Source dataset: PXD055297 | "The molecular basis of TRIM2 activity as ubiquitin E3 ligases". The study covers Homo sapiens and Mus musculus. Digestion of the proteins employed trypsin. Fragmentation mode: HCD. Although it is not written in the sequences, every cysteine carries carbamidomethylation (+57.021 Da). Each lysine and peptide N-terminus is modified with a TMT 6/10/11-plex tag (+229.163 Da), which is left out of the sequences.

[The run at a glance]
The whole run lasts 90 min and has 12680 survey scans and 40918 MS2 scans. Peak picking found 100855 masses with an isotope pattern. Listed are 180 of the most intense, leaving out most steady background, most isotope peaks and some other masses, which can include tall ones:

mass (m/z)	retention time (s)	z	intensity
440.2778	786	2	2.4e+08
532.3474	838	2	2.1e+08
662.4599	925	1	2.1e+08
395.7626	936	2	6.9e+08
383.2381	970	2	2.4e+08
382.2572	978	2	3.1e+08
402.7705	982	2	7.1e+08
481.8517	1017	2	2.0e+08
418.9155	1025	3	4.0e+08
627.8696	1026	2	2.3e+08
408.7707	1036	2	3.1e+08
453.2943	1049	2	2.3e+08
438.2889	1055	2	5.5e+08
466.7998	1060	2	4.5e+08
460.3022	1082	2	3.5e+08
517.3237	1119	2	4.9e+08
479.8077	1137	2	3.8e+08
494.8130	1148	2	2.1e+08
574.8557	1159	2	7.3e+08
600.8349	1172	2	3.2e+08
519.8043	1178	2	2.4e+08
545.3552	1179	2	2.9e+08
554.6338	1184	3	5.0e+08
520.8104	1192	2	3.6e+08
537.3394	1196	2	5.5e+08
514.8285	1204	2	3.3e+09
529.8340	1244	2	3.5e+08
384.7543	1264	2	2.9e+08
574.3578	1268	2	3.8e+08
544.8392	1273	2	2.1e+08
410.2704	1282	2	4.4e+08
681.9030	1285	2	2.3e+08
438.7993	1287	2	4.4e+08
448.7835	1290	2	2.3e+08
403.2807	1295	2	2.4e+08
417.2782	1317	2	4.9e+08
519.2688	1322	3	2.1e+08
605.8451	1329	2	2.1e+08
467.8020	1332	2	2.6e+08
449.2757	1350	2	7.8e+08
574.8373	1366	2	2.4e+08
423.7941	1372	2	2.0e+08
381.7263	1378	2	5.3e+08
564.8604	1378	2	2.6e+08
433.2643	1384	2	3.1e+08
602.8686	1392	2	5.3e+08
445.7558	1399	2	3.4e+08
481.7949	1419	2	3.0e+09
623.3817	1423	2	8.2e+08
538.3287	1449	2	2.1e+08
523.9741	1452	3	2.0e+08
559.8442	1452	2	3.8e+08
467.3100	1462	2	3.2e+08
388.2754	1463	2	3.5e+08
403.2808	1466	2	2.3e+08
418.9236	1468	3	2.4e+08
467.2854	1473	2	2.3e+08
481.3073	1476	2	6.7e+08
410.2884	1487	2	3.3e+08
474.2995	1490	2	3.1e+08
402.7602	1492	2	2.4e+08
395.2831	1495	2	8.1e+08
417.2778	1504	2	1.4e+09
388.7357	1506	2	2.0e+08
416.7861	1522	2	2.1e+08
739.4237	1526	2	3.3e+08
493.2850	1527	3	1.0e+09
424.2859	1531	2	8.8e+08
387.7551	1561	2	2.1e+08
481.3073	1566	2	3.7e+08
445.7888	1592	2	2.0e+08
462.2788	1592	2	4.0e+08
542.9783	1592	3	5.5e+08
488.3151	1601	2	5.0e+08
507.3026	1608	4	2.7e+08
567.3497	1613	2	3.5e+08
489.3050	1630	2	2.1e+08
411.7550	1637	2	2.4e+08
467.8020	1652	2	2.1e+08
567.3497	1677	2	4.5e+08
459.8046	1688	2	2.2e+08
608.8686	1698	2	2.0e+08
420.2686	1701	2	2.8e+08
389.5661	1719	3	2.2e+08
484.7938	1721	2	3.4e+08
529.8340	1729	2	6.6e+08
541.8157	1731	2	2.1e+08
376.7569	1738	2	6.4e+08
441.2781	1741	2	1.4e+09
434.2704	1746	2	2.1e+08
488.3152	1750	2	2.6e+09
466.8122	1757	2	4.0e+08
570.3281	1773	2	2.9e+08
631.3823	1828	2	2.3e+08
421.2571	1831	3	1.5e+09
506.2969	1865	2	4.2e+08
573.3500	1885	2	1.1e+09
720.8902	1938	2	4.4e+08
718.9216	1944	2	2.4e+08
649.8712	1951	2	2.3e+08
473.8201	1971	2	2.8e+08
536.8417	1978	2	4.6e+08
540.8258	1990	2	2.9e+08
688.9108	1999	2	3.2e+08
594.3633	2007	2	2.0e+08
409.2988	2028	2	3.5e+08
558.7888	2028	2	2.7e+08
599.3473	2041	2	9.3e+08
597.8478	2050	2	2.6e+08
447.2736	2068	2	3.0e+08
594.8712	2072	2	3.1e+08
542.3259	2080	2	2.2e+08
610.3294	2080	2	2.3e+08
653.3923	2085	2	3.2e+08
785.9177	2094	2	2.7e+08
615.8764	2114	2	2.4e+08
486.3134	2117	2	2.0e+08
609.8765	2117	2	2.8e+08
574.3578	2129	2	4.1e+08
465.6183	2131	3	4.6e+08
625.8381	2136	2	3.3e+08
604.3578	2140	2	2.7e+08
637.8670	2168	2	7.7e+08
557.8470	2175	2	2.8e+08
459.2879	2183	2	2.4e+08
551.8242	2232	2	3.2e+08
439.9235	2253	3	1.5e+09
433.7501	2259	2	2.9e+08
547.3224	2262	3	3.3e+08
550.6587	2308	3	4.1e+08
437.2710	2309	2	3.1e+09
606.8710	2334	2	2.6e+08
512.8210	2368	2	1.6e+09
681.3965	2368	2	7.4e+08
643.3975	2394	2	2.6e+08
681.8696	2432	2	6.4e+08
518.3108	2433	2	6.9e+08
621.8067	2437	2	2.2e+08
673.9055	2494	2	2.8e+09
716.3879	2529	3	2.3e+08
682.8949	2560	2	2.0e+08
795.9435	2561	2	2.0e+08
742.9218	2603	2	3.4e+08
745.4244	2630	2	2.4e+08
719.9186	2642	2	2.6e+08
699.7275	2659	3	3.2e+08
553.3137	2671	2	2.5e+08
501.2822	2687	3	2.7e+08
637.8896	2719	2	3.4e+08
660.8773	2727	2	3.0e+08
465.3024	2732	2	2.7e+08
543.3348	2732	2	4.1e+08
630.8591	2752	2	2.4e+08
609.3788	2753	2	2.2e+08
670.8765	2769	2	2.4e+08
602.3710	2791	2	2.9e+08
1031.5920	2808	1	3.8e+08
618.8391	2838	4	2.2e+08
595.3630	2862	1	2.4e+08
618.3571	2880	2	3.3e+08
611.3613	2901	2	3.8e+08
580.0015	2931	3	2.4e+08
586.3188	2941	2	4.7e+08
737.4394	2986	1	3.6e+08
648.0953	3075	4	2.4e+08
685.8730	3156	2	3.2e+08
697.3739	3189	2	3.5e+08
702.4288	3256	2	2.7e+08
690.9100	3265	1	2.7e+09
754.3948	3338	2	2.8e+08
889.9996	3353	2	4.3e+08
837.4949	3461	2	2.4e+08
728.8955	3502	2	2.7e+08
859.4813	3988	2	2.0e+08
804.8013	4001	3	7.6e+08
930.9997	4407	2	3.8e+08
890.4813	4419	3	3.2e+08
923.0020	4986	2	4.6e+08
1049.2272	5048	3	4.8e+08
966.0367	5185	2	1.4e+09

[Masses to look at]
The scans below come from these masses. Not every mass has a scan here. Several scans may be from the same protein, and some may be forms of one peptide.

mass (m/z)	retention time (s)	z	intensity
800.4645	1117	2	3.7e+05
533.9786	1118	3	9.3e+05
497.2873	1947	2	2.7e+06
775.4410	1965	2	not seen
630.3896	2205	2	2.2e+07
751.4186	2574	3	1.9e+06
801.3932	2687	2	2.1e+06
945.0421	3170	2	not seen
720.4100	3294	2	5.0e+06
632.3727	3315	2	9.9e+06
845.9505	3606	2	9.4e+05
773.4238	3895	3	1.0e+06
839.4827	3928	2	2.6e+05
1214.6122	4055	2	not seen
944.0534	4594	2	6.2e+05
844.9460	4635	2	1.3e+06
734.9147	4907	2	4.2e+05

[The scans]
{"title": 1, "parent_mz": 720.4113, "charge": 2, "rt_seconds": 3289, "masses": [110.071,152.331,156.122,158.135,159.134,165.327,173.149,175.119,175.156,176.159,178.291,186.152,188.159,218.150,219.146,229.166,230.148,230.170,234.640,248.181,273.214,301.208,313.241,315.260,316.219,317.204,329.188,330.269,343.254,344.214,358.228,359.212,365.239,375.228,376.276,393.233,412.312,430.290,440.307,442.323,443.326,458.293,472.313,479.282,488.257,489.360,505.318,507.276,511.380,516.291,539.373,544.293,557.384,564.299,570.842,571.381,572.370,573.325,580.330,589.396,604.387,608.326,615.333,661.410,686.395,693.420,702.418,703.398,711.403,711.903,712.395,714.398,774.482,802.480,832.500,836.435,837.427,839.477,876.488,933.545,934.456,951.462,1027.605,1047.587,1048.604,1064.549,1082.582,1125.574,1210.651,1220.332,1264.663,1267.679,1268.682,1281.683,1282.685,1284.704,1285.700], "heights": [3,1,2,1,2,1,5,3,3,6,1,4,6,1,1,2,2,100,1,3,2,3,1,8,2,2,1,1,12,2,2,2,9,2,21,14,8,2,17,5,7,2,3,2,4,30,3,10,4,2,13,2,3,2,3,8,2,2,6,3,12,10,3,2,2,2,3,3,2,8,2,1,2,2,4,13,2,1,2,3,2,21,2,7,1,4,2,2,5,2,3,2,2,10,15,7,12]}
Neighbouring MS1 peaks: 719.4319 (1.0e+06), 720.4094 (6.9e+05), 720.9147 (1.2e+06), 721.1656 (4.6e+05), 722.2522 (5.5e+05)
What it could be:
1. NYTDLDLK (prob. 0.40)
2. NYTDDLLK (prob. 0.35)
Fragment annotation for the first candidate: 376.276 [y1], 489.360 [y2], 604.387 [y3], 832.500 [y5], 933.545 [y6], 344.214 [b1], 507.276 [b2], 608.326 [b3], 836.435 [b5], 951.462 [b6], 1064.549 [b7], 316.219 [a1], 479.282 [a2], 580.330 [a3], 711.403 [precursor-H2O++], 711.903 [precursor-NH3++], 230.170 [whole tag]

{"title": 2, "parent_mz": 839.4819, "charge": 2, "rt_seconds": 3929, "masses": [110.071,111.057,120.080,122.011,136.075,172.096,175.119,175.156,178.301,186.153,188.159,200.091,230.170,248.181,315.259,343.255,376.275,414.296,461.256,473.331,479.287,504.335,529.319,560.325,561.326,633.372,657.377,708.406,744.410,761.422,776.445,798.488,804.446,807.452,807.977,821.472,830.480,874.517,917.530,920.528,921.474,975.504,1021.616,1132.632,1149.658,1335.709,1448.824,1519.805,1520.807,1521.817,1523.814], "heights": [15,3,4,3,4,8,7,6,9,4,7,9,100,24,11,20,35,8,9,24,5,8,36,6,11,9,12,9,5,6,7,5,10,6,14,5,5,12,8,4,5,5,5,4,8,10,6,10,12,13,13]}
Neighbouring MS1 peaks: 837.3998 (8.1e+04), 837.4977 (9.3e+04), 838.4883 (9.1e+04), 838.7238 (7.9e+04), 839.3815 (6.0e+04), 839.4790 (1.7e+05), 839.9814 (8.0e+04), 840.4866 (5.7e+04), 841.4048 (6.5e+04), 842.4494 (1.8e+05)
What it could be:
1. LADQFLQEQK (prob. 0.99)
Fragment annotation: 376.275 [y1], 504.335 [y2], 633.372 [y3], 874.517 [y5], 1149.658 [y7], 1335.709 [y9], 343.255 [b1], 414.296 [b2], 529.319 [b3], 657.377 [b4], 804.446 [b5], 917.530 [b6], 744.410 [y4-NH3], 1132.632 [y7-NH3], 315.259 [a1], 776.445 [a5], 830.480 [precursor-H2O++], 120.080 [F immonium], 230.170 [whole tag]

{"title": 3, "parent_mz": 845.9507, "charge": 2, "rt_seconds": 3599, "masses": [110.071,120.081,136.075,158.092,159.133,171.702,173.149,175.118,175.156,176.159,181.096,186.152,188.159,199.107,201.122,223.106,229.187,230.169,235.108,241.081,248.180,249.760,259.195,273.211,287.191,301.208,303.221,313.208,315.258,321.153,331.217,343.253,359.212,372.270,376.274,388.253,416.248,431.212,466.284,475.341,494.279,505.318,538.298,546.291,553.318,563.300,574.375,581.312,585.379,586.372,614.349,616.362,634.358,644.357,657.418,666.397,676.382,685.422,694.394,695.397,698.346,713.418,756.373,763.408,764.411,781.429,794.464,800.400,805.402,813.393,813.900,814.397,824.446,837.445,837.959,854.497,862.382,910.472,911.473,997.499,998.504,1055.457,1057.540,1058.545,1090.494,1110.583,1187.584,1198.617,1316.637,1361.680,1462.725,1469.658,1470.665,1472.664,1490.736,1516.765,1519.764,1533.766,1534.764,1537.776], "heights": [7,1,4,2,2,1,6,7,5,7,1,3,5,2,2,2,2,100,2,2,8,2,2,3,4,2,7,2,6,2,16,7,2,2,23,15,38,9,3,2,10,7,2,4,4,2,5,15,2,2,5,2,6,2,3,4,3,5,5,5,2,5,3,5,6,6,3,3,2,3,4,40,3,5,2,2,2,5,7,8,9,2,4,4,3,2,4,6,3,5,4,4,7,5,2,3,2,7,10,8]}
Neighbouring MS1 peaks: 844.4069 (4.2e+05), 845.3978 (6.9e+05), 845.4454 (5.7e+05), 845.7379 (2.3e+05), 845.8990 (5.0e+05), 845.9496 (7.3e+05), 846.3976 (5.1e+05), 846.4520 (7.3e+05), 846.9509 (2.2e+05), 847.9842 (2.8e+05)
What it could be:
1. TYSISFEEEK (prob. 0.99)
Fragment annotation: 376.274 [y1], 505.318 [y2], 634.358 [y3], 763.408 [y4], 910.472 [y5], 997.499 [y6], 1110.583 [y7], 331.217 [b1], 494.279 [b2], 581.312 [b3], 694.394 [b4], 781.429 [b5], 1057.540 [b7], 563.300 [b3-H2O], 676.382 [b4-H2O], 303.221 [a1], 466.284 [a2], 553.318 [a3], 666.397 [a4], 837.445 [precursor-NH3++], 120.081 [F immonium], 136.075 [Y immonium], 230.169 [whole tag], 998.504 [y6 isotope], 1058.545 [b7 isotope]

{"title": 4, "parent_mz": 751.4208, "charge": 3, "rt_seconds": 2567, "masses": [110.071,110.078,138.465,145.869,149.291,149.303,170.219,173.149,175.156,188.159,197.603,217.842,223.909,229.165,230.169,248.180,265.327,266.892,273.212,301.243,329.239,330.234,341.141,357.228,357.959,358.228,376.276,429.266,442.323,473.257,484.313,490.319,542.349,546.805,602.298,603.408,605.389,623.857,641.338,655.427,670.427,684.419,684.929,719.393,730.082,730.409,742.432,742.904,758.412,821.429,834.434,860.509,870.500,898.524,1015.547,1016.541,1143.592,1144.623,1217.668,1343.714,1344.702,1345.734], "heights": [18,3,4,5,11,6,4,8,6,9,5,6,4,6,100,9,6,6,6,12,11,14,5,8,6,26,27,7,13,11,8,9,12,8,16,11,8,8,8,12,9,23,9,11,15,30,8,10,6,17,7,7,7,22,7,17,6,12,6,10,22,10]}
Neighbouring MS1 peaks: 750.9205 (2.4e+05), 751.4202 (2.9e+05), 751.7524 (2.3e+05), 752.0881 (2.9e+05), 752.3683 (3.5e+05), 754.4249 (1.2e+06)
What it could be:
1. QALLNEHGATQEQLNK (prob. 0.99)
Fragment annotation: 376.276 [y1], 490.319 [y2], 603.408 [y3], 860.509 [y5], 1217.668 [y9], 358.228 [b1], 429.266 [b2], 542.349 [b3], 655.427 [b4], 898.524 [b6], 546.805 [b8++], 330.234 [a1], 110.071 [H immonium], 230.169 [whole tag]

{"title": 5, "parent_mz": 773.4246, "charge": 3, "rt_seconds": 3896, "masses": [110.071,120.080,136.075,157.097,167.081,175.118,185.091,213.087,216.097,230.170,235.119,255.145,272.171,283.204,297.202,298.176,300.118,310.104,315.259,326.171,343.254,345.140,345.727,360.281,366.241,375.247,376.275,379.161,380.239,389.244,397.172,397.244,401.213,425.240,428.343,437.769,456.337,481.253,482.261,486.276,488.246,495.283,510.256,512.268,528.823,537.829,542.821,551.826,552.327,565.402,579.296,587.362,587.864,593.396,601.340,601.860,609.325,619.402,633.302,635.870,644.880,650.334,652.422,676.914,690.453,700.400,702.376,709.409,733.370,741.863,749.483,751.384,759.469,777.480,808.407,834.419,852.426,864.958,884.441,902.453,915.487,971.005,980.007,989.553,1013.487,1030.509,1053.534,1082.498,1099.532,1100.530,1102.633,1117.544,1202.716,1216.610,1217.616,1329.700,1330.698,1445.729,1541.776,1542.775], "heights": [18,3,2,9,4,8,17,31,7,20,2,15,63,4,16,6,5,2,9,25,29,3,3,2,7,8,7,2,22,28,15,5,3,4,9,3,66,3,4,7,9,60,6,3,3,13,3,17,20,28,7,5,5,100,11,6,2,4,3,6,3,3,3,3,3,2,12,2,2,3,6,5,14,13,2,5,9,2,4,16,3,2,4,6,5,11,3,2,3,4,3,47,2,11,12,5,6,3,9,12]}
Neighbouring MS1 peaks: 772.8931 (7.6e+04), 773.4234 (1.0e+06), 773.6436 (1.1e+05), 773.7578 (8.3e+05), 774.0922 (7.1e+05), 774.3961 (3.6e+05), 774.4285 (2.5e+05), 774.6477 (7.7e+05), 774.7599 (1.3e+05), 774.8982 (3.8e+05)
What it could be:
1. LLHPSPDLVSQEATLSEPR (prob. 0.99)
Fragment annotation: 175.118 [y1], 272.171 [y2], 401.213 [y3], 488.246 [y4], 702.376 [y6], 902.453 [y8], 1030.509 [y9], 1117.544 [y10], 1216.610 [y11], 1329.700 [y12], 1541.776 [y14], 343.254 [b1], 456.337 [b2], 593.396 [b3], 297.202 [b3++], 690.453 [b4], 345.727 [b4++], 777.480 [b5], 389.244 [b5++], 437.769 [b6++], 989.553 [b7], 495.283 [b7++], 1102.633 [b8], 551.826 [b8++], 644.880 [b10++], 255.145 [y2-NH3], 884.441 [y8-H2O], 1013.487 [y9-NH3], 1099.532 [y10-H2O], 1100.530 [y10-NH3], 759.469 [b5-H2O], 380.239 [b5-H2O++], 486.276 [b7-H2O++], 542.821 [b8-H2O++], 635.870 [b10-H2O++], 315.259 [a1], 428.343 [a2], 565.402 [a3], 749.483 [a5], 157.097 [internal-PS-CO], 167.081 [internal-PS-H2O], 185.091 [internal-PS], 213.087 [internal-PD], 216.097 [internal-SQ], 235.119 [internal-HP], 300.118 [internal-SPD], 326.171 [internal-PDL], 345.140 [internal-SQE], 397.172 [internal-PSPD], 425.240 [internal-PDLV], 510.256 [internal-PSPDL], 512.268 [internal-PDLVS], 609.325 [internal-PSPDLV], 110.071 [H immonium], 230.170 [whole tag], 552.327 [b8++ isotope], 1217.616 [y11 isotope], 1330.698 [y12 isotope], 1542.775 [y14 isotope]
Likely interfering peptide: AYDATTHFETTCDDIKDIYK (4+, m/z 774.40): 376.275 [y1], 579.296 [b3], 650.334 [b4], 652.422 [y3], 751.384 [b5], 852.426 [b6]

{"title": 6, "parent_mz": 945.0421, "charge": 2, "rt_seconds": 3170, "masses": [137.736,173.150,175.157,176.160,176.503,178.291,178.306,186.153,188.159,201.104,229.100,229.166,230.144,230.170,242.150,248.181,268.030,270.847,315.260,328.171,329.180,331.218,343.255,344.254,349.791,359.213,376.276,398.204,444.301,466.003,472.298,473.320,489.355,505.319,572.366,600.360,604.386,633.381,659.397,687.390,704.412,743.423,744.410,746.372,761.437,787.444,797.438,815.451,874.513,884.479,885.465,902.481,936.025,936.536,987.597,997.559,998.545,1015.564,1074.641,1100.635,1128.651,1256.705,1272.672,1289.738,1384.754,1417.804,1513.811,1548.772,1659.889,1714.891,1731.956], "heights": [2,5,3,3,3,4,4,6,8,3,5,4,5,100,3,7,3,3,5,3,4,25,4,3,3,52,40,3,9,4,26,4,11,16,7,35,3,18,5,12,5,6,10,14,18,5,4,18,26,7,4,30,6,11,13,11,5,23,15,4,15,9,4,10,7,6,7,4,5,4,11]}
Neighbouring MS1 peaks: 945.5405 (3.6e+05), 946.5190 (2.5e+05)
What it could be:
1. ELQSQSLLQQEK (prob. 0.99)
Fragment annotation: 376.276 [y1], 505.319 [y2], 633.381 [y3], 761.437 [y4], 874.513 [y5], 987.597 [y6], 1074.641 [y7], 1289.738 [y9], 1417.804 [y10], 359.213 [b1], 472.298 [b2], 600.360 [b3], 687.390 [b4], 815.451 [b5], 902.481 [b6], 1015.564 [b7], 1128.651 [b8], 1256.705 [b9], 1384.754 [b10], 1513.811 [b11], 743.423 [y4-H2O], 744.410 [y4-NH3], 797.438 [b5-H2O], 884.479 [b6-H2O], 885.465 [b6-NH3], 997.559 [b7-H2O], 998.545 [b7-NH3], 331.218 [a1], 444.301 [a2], 572.366 [a3], 659.397 [a4], 936.025 [precursor-H2O++], 936.536 [precursor-NH3++], 242.150 [internal-LQ], 329.180 [internal-LQS], 230.170 [whole tag]

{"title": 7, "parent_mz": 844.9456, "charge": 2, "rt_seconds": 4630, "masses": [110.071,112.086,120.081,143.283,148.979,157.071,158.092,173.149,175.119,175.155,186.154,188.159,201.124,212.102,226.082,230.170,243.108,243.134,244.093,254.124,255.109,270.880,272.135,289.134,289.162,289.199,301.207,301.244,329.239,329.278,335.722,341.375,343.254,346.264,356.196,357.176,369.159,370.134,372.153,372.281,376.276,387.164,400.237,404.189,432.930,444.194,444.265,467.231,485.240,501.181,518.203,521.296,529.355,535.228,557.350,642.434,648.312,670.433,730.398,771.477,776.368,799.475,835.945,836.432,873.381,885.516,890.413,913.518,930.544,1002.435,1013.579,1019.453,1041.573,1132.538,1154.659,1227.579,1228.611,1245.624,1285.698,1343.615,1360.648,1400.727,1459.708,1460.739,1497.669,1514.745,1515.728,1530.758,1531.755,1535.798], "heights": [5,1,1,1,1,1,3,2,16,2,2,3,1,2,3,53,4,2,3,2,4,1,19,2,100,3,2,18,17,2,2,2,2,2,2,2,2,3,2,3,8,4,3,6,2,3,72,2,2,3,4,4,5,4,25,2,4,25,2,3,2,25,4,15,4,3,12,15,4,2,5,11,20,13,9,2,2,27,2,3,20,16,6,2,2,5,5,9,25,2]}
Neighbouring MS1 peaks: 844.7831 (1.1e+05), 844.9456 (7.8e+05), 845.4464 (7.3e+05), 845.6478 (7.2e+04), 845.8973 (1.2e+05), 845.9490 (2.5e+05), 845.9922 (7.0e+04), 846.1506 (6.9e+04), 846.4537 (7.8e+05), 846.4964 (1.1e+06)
What it could be:
1. VDILENQLMDNR (prob. 0.99)
Fragment annotation: 175.119 [y1], 289.162 [y2], 404.189 [y3], 535.228 [y4], 648.312 [y5], 776.368 [y6], 890.413 [y7], 1019.453 [y8], 1132.538 [y9], 1245.624 [y10], 1360.648 [y11], 329.239 [b1], 444.265 [b2], 557.350 [b3], 670.433 [b4], 799.475 [b5], 913.518 [b6], 1041.573 [b7], 1154.659 [b8], 1285.698 [b9], 1400.727 [b10], 158.092 [y1-NH3], 272.135 [y2-NH3], 387.164 [y3-NH3], 518.203 [y4-NH3], 873.381 [y7-NH3], 1002.435 [y8-NH3], 1343.615 [y11-NH3], 301.244 [a1], 529.355 [a3], 642.434 [a4], 771.477 [a5], 1013.579 [a7], 835.945 [precursor-H2O++], 836.432 [precursor-NH3++], 226.082 [internal-EN-H2O], 243.108 [internal-NQ], 243.134 [internal-LE], 244.093 [internal-EN], 357.176 [internal-LEN], 372.153 [internal-ENQ], 112.086 [R-NH3 immonium], 230.170 [whole tag]

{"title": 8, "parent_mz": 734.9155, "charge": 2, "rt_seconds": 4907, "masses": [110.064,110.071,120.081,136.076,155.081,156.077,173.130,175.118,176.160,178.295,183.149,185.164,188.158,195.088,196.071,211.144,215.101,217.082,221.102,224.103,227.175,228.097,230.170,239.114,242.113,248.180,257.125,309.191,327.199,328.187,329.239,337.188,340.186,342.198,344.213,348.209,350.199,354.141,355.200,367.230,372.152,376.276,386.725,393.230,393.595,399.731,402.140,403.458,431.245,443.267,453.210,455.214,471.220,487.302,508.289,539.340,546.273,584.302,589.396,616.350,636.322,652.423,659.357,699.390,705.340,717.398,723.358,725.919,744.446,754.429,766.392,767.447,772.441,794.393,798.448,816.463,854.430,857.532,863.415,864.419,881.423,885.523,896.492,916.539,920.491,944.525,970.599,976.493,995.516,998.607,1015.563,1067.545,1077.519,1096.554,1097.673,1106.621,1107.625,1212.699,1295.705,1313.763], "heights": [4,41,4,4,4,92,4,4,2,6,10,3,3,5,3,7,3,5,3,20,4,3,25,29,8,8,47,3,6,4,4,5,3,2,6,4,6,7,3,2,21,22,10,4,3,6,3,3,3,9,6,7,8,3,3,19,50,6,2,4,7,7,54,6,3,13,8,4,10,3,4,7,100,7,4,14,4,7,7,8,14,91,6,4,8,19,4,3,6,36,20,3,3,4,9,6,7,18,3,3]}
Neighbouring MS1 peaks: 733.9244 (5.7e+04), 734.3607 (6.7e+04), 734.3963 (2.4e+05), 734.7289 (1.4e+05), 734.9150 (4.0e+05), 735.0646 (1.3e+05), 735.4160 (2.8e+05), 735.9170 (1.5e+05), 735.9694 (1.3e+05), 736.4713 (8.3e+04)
What it could be:
1. NSDLLLLVDTH (prob. 0.99)
Fragment annotation: 156.077 [y1], 257.125 [y2], 372.152 [y3], 471.220 [y4], 584.302 [y5], 344.213 [b1], 431.245 [b2], 546.273 [b3], 659.357 [b4], 772.441 [b5], 885.523 [b6], 998.607 [b7], 1097.673 [b8], 1212.699 [b9], 1313.763 [b10], 239.114 [y2-H2O], 354.141 [y3-H2O], 453.210 [y4-H2O], 754.429 [b5-H2O], 744.446 [a5], 857.532 [a6], 215.101 [internal-VD], 217.082 [internal-DT], 227.175 [internal-LL], 328.187 [internal-LVD], 110.071 [H immonium], 230.170 [whole tag]

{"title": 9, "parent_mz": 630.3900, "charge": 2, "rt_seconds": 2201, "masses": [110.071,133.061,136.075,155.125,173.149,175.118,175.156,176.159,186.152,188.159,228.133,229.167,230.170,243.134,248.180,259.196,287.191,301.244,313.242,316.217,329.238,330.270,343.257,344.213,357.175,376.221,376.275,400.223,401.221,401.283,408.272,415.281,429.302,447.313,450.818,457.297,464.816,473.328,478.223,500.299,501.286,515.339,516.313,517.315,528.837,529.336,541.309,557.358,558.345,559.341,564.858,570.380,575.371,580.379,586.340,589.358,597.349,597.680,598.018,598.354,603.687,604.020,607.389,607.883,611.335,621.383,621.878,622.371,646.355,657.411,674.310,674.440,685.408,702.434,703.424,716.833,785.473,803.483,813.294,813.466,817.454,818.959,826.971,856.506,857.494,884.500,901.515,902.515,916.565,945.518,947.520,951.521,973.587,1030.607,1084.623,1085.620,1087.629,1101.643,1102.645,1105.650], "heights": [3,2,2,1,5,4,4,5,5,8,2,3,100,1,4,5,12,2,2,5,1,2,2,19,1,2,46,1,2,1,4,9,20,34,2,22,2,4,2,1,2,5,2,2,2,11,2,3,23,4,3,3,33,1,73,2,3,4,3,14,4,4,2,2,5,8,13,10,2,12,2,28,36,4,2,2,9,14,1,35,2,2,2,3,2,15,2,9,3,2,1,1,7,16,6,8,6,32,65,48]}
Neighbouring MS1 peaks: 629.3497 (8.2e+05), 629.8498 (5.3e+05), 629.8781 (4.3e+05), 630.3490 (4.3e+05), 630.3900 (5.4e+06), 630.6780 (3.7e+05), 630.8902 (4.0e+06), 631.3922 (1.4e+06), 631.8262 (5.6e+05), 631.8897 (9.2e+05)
What it could be:
1. GGLEVQAK (prob. 0.99)
Fragment annotation: 376.275 [y1], 447.313 [y2], 575.371 [y3], 674.440 [y4], 803.483 [y5], 916.565 [y6], 973.587 [y7], 287.191 [b1], 344.213 [b2], 457.297 [b3], 586.340 [b4], 685.408 [b5], 813.466 [b6], 884.500 [b7], 557.358 [y3-H2O], 558.345 [y3-NH3], 657.411 [y4-NH3], 785.473 [y5-H2O], 259.196 [a1], 316.217 [a2], 429.302 [a3], 856.506 [a7], 621.383 [precursor-H2O++], 621.878 [precursor-NH3++], 228.133 [internal-VQ], 243.134 [internal-LE], 357.175 [internal-EVQ], 230.170 [whole tag]

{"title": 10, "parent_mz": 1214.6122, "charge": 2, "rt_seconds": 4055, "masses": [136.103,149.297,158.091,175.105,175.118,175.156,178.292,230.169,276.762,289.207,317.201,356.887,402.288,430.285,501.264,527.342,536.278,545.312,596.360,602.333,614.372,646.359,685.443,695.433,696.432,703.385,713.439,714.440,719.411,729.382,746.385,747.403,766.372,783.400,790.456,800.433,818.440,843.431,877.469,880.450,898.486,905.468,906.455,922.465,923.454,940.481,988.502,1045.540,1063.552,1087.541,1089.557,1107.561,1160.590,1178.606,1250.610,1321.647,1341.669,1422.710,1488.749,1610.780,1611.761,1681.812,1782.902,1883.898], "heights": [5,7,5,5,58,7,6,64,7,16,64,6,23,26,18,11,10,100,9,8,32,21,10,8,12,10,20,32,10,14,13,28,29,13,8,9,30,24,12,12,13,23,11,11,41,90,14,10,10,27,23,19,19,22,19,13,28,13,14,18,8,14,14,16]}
What it could be:
1. SLDTTASTTAYFPPGATLNDR (prob. 0.99)
Fragment annotation: 175.118 [y1], 746.385 [y7], 843.431 [y8], 940.481 [y9], 1087.541 [y10], 1250.610 [y11], 1321.647 [y12], 1422.710 [y13], 1610.780 [y15], 1681.812 [y16], 1883.898 [y18], 317.201 [b1], 430.285 [b2], 545.312 [b3], 646.359 [b4], 747.403 [b5], 818.440 [b6], 905.468 [b7], 1107.561 [b9], 1178.606 [b10], 1341.669 [b11], 1488.749 [b12], 158.091 [y1-NH3], 922.465 [y9-H2O], 923.454 [y9-NH3], 800.433 [b6-H2O], 988.502 [b8-H2O], 1089.557 [b9-H2O], 1160.590 [b10-H2O], 289.207 [a1], 402.288 [a2], 719.411 [a5], 230.169 [whole tag]

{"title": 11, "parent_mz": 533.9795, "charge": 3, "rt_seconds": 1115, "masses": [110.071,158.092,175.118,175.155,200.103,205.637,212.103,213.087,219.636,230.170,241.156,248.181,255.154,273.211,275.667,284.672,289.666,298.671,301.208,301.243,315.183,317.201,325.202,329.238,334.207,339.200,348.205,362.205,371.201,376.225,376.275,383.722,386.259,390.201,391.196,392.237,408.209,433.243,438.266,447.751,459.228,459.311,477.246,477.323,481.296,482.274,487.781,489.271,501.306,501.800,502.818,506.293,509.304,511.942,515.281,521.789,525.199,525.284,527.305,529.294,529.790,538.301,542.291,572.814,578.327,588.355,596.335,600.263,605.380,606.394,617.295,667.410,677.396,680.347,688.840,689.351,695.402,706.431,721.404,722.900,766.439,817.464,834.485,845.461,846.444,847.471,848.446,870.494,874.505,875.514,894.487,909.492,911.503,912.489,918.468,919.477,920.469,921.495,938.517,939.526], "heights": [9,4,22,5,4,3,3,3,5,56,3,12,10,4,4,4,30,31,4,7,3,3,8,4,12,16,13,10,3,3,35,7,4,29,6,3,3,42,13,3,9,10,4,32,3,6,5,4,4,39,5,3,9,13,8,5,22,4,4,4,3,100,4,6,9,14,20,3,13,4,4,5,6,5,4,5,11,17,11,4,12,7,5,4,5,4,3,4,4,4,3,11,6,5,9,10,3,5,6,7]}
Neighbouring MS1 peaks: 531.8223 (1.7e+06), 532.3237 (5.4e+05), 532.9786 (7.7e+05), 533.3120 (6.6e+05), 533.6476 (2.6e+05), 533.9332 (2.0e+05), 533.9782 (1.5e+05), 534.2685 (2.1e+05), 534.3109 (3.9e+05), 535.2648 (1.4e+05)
What it could be:
1. AHASVAQTQTK (prob. 0.99)
Fragment annotation: 376.275 [y1], 477.323 [y2], 605.380 [y3], 706.431 [y4], 834.485 [y5], 301.208 [b1], 438.266 [b2], 219.636 [b2++], 509.304 [b3], 255.154 [b3++], 596.335 [b4], 298.671 [b4++], 695.402 [b5], 348.205 [b5++], 766.439 [b6], 383.722 [b6++], 894.487 [b7], 447.751 [b7++], 459.311 [y2-H2O], 588.355 [y3-NH3], 817.464 [y5-NH3], 578.327 [b4-H2O], 289.666 [b4-H2O++], 677.396 [b5-H2O], 339.200 [b5-H2O++], 489.271 [b8-H2O++], 273.211 [a1], 667.410 [a5], 110.071 [H immonium], 230.170 [whole tag]

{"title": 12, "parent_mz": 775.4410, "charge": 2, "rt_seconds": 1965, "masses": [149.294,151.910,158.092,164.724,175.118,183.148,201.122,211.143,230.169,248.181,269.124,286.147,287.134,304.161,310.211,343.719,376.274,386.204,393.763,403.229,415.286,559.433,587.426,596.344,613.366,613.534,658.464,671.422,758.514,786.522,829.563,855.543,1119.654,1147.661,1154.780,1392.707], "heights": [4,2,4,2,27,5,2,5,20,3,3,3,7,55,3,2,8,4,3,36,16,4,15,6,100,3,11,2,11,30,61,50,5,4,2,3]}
What it could be: no peptide assigned

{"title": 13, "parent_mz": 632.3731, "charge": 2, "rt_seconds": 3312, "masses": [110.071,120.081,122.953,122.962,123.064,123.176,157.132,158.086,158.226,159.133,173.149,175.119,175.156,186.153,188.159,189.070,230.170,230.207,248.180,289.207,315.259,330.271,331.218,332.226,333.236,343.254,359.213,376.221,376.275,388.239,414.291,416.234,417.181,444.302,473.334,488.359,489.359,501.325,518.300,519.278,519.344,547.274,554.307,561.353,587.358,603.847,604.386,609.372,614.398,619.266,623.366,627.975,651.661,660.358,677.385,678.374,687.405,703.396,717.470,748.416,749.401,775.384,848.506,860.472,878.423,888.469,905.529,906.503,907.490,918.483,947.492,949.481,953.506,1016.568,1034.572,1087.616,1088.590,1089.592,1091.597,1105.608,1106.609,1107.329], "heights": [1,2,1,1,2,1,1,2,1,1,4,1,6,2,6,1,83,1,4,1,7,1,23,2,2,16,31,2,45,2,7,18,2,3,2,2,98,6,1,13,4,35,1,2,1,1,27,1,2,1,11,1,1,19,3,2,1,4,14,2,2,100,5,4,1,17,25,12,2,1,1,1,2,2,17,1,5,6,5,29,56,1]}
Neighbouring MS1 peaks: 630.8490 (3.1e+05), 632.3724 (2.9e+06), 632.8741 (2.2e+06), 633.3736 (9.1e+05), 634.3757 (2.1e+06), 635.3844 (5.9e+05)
What it could be:
1. EGMIDIK (prob. 0.99)
Fragment annotation: 376.275 [y1], 489.359 [y2], 604.386 [y3], 717.470 [y4], 848.506 [y5], 905.529 [y6], 359.213 [b1], 416.234 [b2], 547.274 [b3], 660.358 [b4], 775.384 [b5], 888.469 [b6], 587.358 [y3-NH3], 331.218 [a1], 388.239 [a2], 519.278 [a3], 860.472 [a6], 623.366 [precursor-H2O++], 189.070 [internal-GM], 417.181 [internal-GMID], 230.170 [whole tag]

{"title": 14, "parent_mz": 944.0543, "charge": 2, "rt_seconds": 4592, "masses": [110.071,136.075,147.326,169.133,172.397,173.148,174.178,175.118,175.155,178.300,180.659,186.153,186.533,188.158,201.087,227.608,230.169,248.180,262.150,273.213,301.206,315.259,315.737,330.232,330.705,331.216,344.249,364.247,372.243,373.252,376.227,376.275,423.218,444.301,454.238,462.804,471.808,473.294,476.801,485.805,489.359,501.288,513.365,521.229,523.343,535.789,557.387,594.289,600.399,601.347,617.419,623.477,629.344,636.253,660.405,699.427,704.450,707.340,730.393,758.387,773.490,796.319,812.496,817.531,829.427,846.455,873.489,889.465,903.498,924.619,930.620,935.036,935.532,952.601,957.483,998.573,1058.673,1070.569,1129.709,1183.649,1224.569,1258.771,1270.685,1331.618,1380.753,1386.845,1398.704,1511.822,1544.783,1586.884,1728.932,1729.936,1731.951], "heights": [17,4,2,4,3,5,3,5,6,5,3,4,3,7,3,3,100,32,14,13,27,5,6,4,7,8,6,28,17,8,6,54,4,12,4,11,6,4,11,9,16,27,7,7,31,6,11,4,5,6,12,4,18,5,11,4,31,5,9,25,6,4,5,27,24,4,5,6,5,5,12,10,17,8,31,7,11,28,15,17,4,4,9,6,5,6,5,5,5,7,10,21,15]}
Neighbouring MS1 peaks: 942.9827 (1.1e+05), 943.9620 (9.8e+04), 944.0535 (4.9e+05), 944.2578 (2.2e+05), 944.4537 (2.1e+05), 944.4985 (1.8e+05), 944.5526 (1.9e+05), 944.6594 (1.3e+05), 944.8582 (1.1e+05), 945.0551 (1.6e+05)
What it could be:
1. AAEQEAQLLSQLK (prob. 0.99)
Fragment annotation: 376.275 [y1], 489.359 [y2], 617.419 [y3], 704.450 [y4], 817.531 [y5], 930.620 [y6], 1058.673 [y7], 1129.709 [y8], 1258.771 [y9], 1586.884 [y12], 301.206 [b1], 372.243 [b2], 501.288 [b3], 629.344 [b4], 758.387 [b5], 829.427 [b6], 957.483 [b7], 1070.569 [b8], 1183.649 [b9], 1270.685 [b10], 1511.822 [b12], 600.399 [y3-NH3], 273.213 [a1], 344.249 [a2], 473.294 [a3], 601.347 [a4], 730.393 [a5], 935.036 [precursor-H2O++], 935.532 [precursor-NH3++], 201.087 [internal-AE], 230.169 [whole tag]

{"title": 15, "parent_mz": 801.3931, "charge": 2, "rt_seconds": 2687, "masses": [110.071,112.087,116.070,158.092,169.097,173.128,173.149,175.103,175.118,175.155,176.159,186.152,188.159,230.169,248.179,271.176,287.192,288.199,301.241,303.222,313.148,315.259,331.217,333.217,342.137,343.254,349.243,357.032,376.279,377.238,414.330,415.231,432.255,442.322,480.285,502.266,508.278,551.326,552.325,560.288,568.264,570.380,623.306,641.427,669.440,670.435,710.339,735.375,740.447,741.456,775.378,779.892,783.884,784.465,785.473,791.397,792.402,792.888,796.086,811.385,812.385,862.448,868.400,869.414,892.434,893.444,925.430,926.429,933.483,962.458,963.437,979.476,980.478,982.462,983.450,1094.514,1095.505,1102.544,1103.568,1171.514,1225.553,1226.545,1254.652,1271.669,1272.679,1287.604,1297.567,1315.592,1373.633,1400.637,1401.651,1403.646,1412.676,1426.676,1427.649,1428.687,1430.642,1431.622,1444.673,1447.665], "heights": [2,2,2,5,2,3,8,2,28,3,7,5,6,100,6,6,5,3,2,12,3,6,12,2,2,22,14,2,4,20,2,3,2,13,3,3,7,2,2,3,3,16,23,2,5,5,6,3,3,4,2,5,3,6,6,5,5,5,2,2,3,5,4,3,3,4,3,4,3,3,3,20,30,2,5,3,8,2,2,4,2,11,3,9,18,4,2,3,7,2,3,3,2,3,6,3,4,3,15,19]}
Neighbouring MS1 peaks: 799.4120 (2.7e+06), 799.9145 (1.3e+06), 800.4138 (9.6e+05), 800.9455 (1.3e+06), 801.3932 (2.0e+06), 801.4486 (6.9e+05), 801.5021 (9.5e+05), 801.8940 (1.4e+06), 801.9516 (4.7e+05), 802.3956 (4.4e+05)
What it could be:
1. FMDSTGGGTSGSLR (prob. 0.99)
Fragment annotation: 175.118 [y1], 288.199 [y2], 432.255 [y4], 791.397 [y9], 892.434 [y10], 979.476 [y11], 1094.514 [y12], 1225.553 [y13], 377.238 [b1], 508.278 [b2], 623.306 [b3], 710.339 [b4], 811.385 [b5], 868.400 [b6], 925.430 [b7], 982.462 [b8], 1427.649 [b13], 158.092 [y1-NH3], 271.176 [y2-NH3], 415.231 [y4-NH3], 502.266 [y5-NH3], 962.458 [y11-NH3], 349.243 [a1], 480.285 [a2], 792.402 [precursor-H2O++], 792.888 [precursor-NH3++], 112.087 [R-NH3 immonium], 230.169 [whole tag], 893.444 [y10 isotope]

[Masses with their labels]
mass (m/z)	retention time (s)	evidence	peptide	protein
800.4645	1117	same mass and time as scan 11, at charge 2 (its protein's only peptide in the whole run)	AHASVAQTQTK	Ccdc71 (rests on one peptide)
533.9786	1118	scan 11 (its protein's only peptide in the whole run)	AHASVAQTQTK	Ccdc71 (rests on one peptide)
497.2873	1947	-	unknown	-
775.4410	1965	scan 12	unknown	-
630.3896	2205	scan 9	GGLEVQAK	Brix1
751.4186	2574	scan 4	QALLNEHGATQEQLNK	Hmmr
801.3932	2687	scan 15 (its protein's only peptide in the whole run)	FMDSTGGGTSGSLR	Tril (rests on one peptide)
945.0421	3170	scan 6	ELQSQSLLQQEK	Hmmr
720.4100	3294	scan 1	NYTDLDLK (only a guess)	-
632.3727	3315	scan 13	EGMIDIK	Rab6b
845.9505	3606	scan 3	TYSISFEEEK	Tm9sf2
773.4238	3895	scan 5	LLHPSPDLVSQEATLSEPR	Cmip
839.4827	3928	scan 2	LADQFLQEQK	Golm2
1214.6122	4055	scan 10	SLDTTASTTAYFPPGATLNDR	Dnajc10
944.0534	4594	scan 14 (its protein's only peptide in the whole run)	AAEQEAQLLSQLK	Nek4 (rests on one peptide)
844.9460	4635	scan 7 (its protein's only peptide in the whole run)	VDILENQLMDNR	Gstm7 (rests on one peptide)
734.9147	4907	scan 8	NSDLLLLVDTH	Golm2

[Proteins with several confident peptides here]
- Scans 2 and 8: 2 peptides of Protein GOLM2 (Golm2, Q6P2L7). These scans cover residues 67-77 and 183-192 of its 435 residues.
- Scans 4 and 6: 2 peptides of Hyaluronan mediated motility receptor (Hmmr, Q00547). These scans cover residues 339-350 and 689-704 of its 794 residues.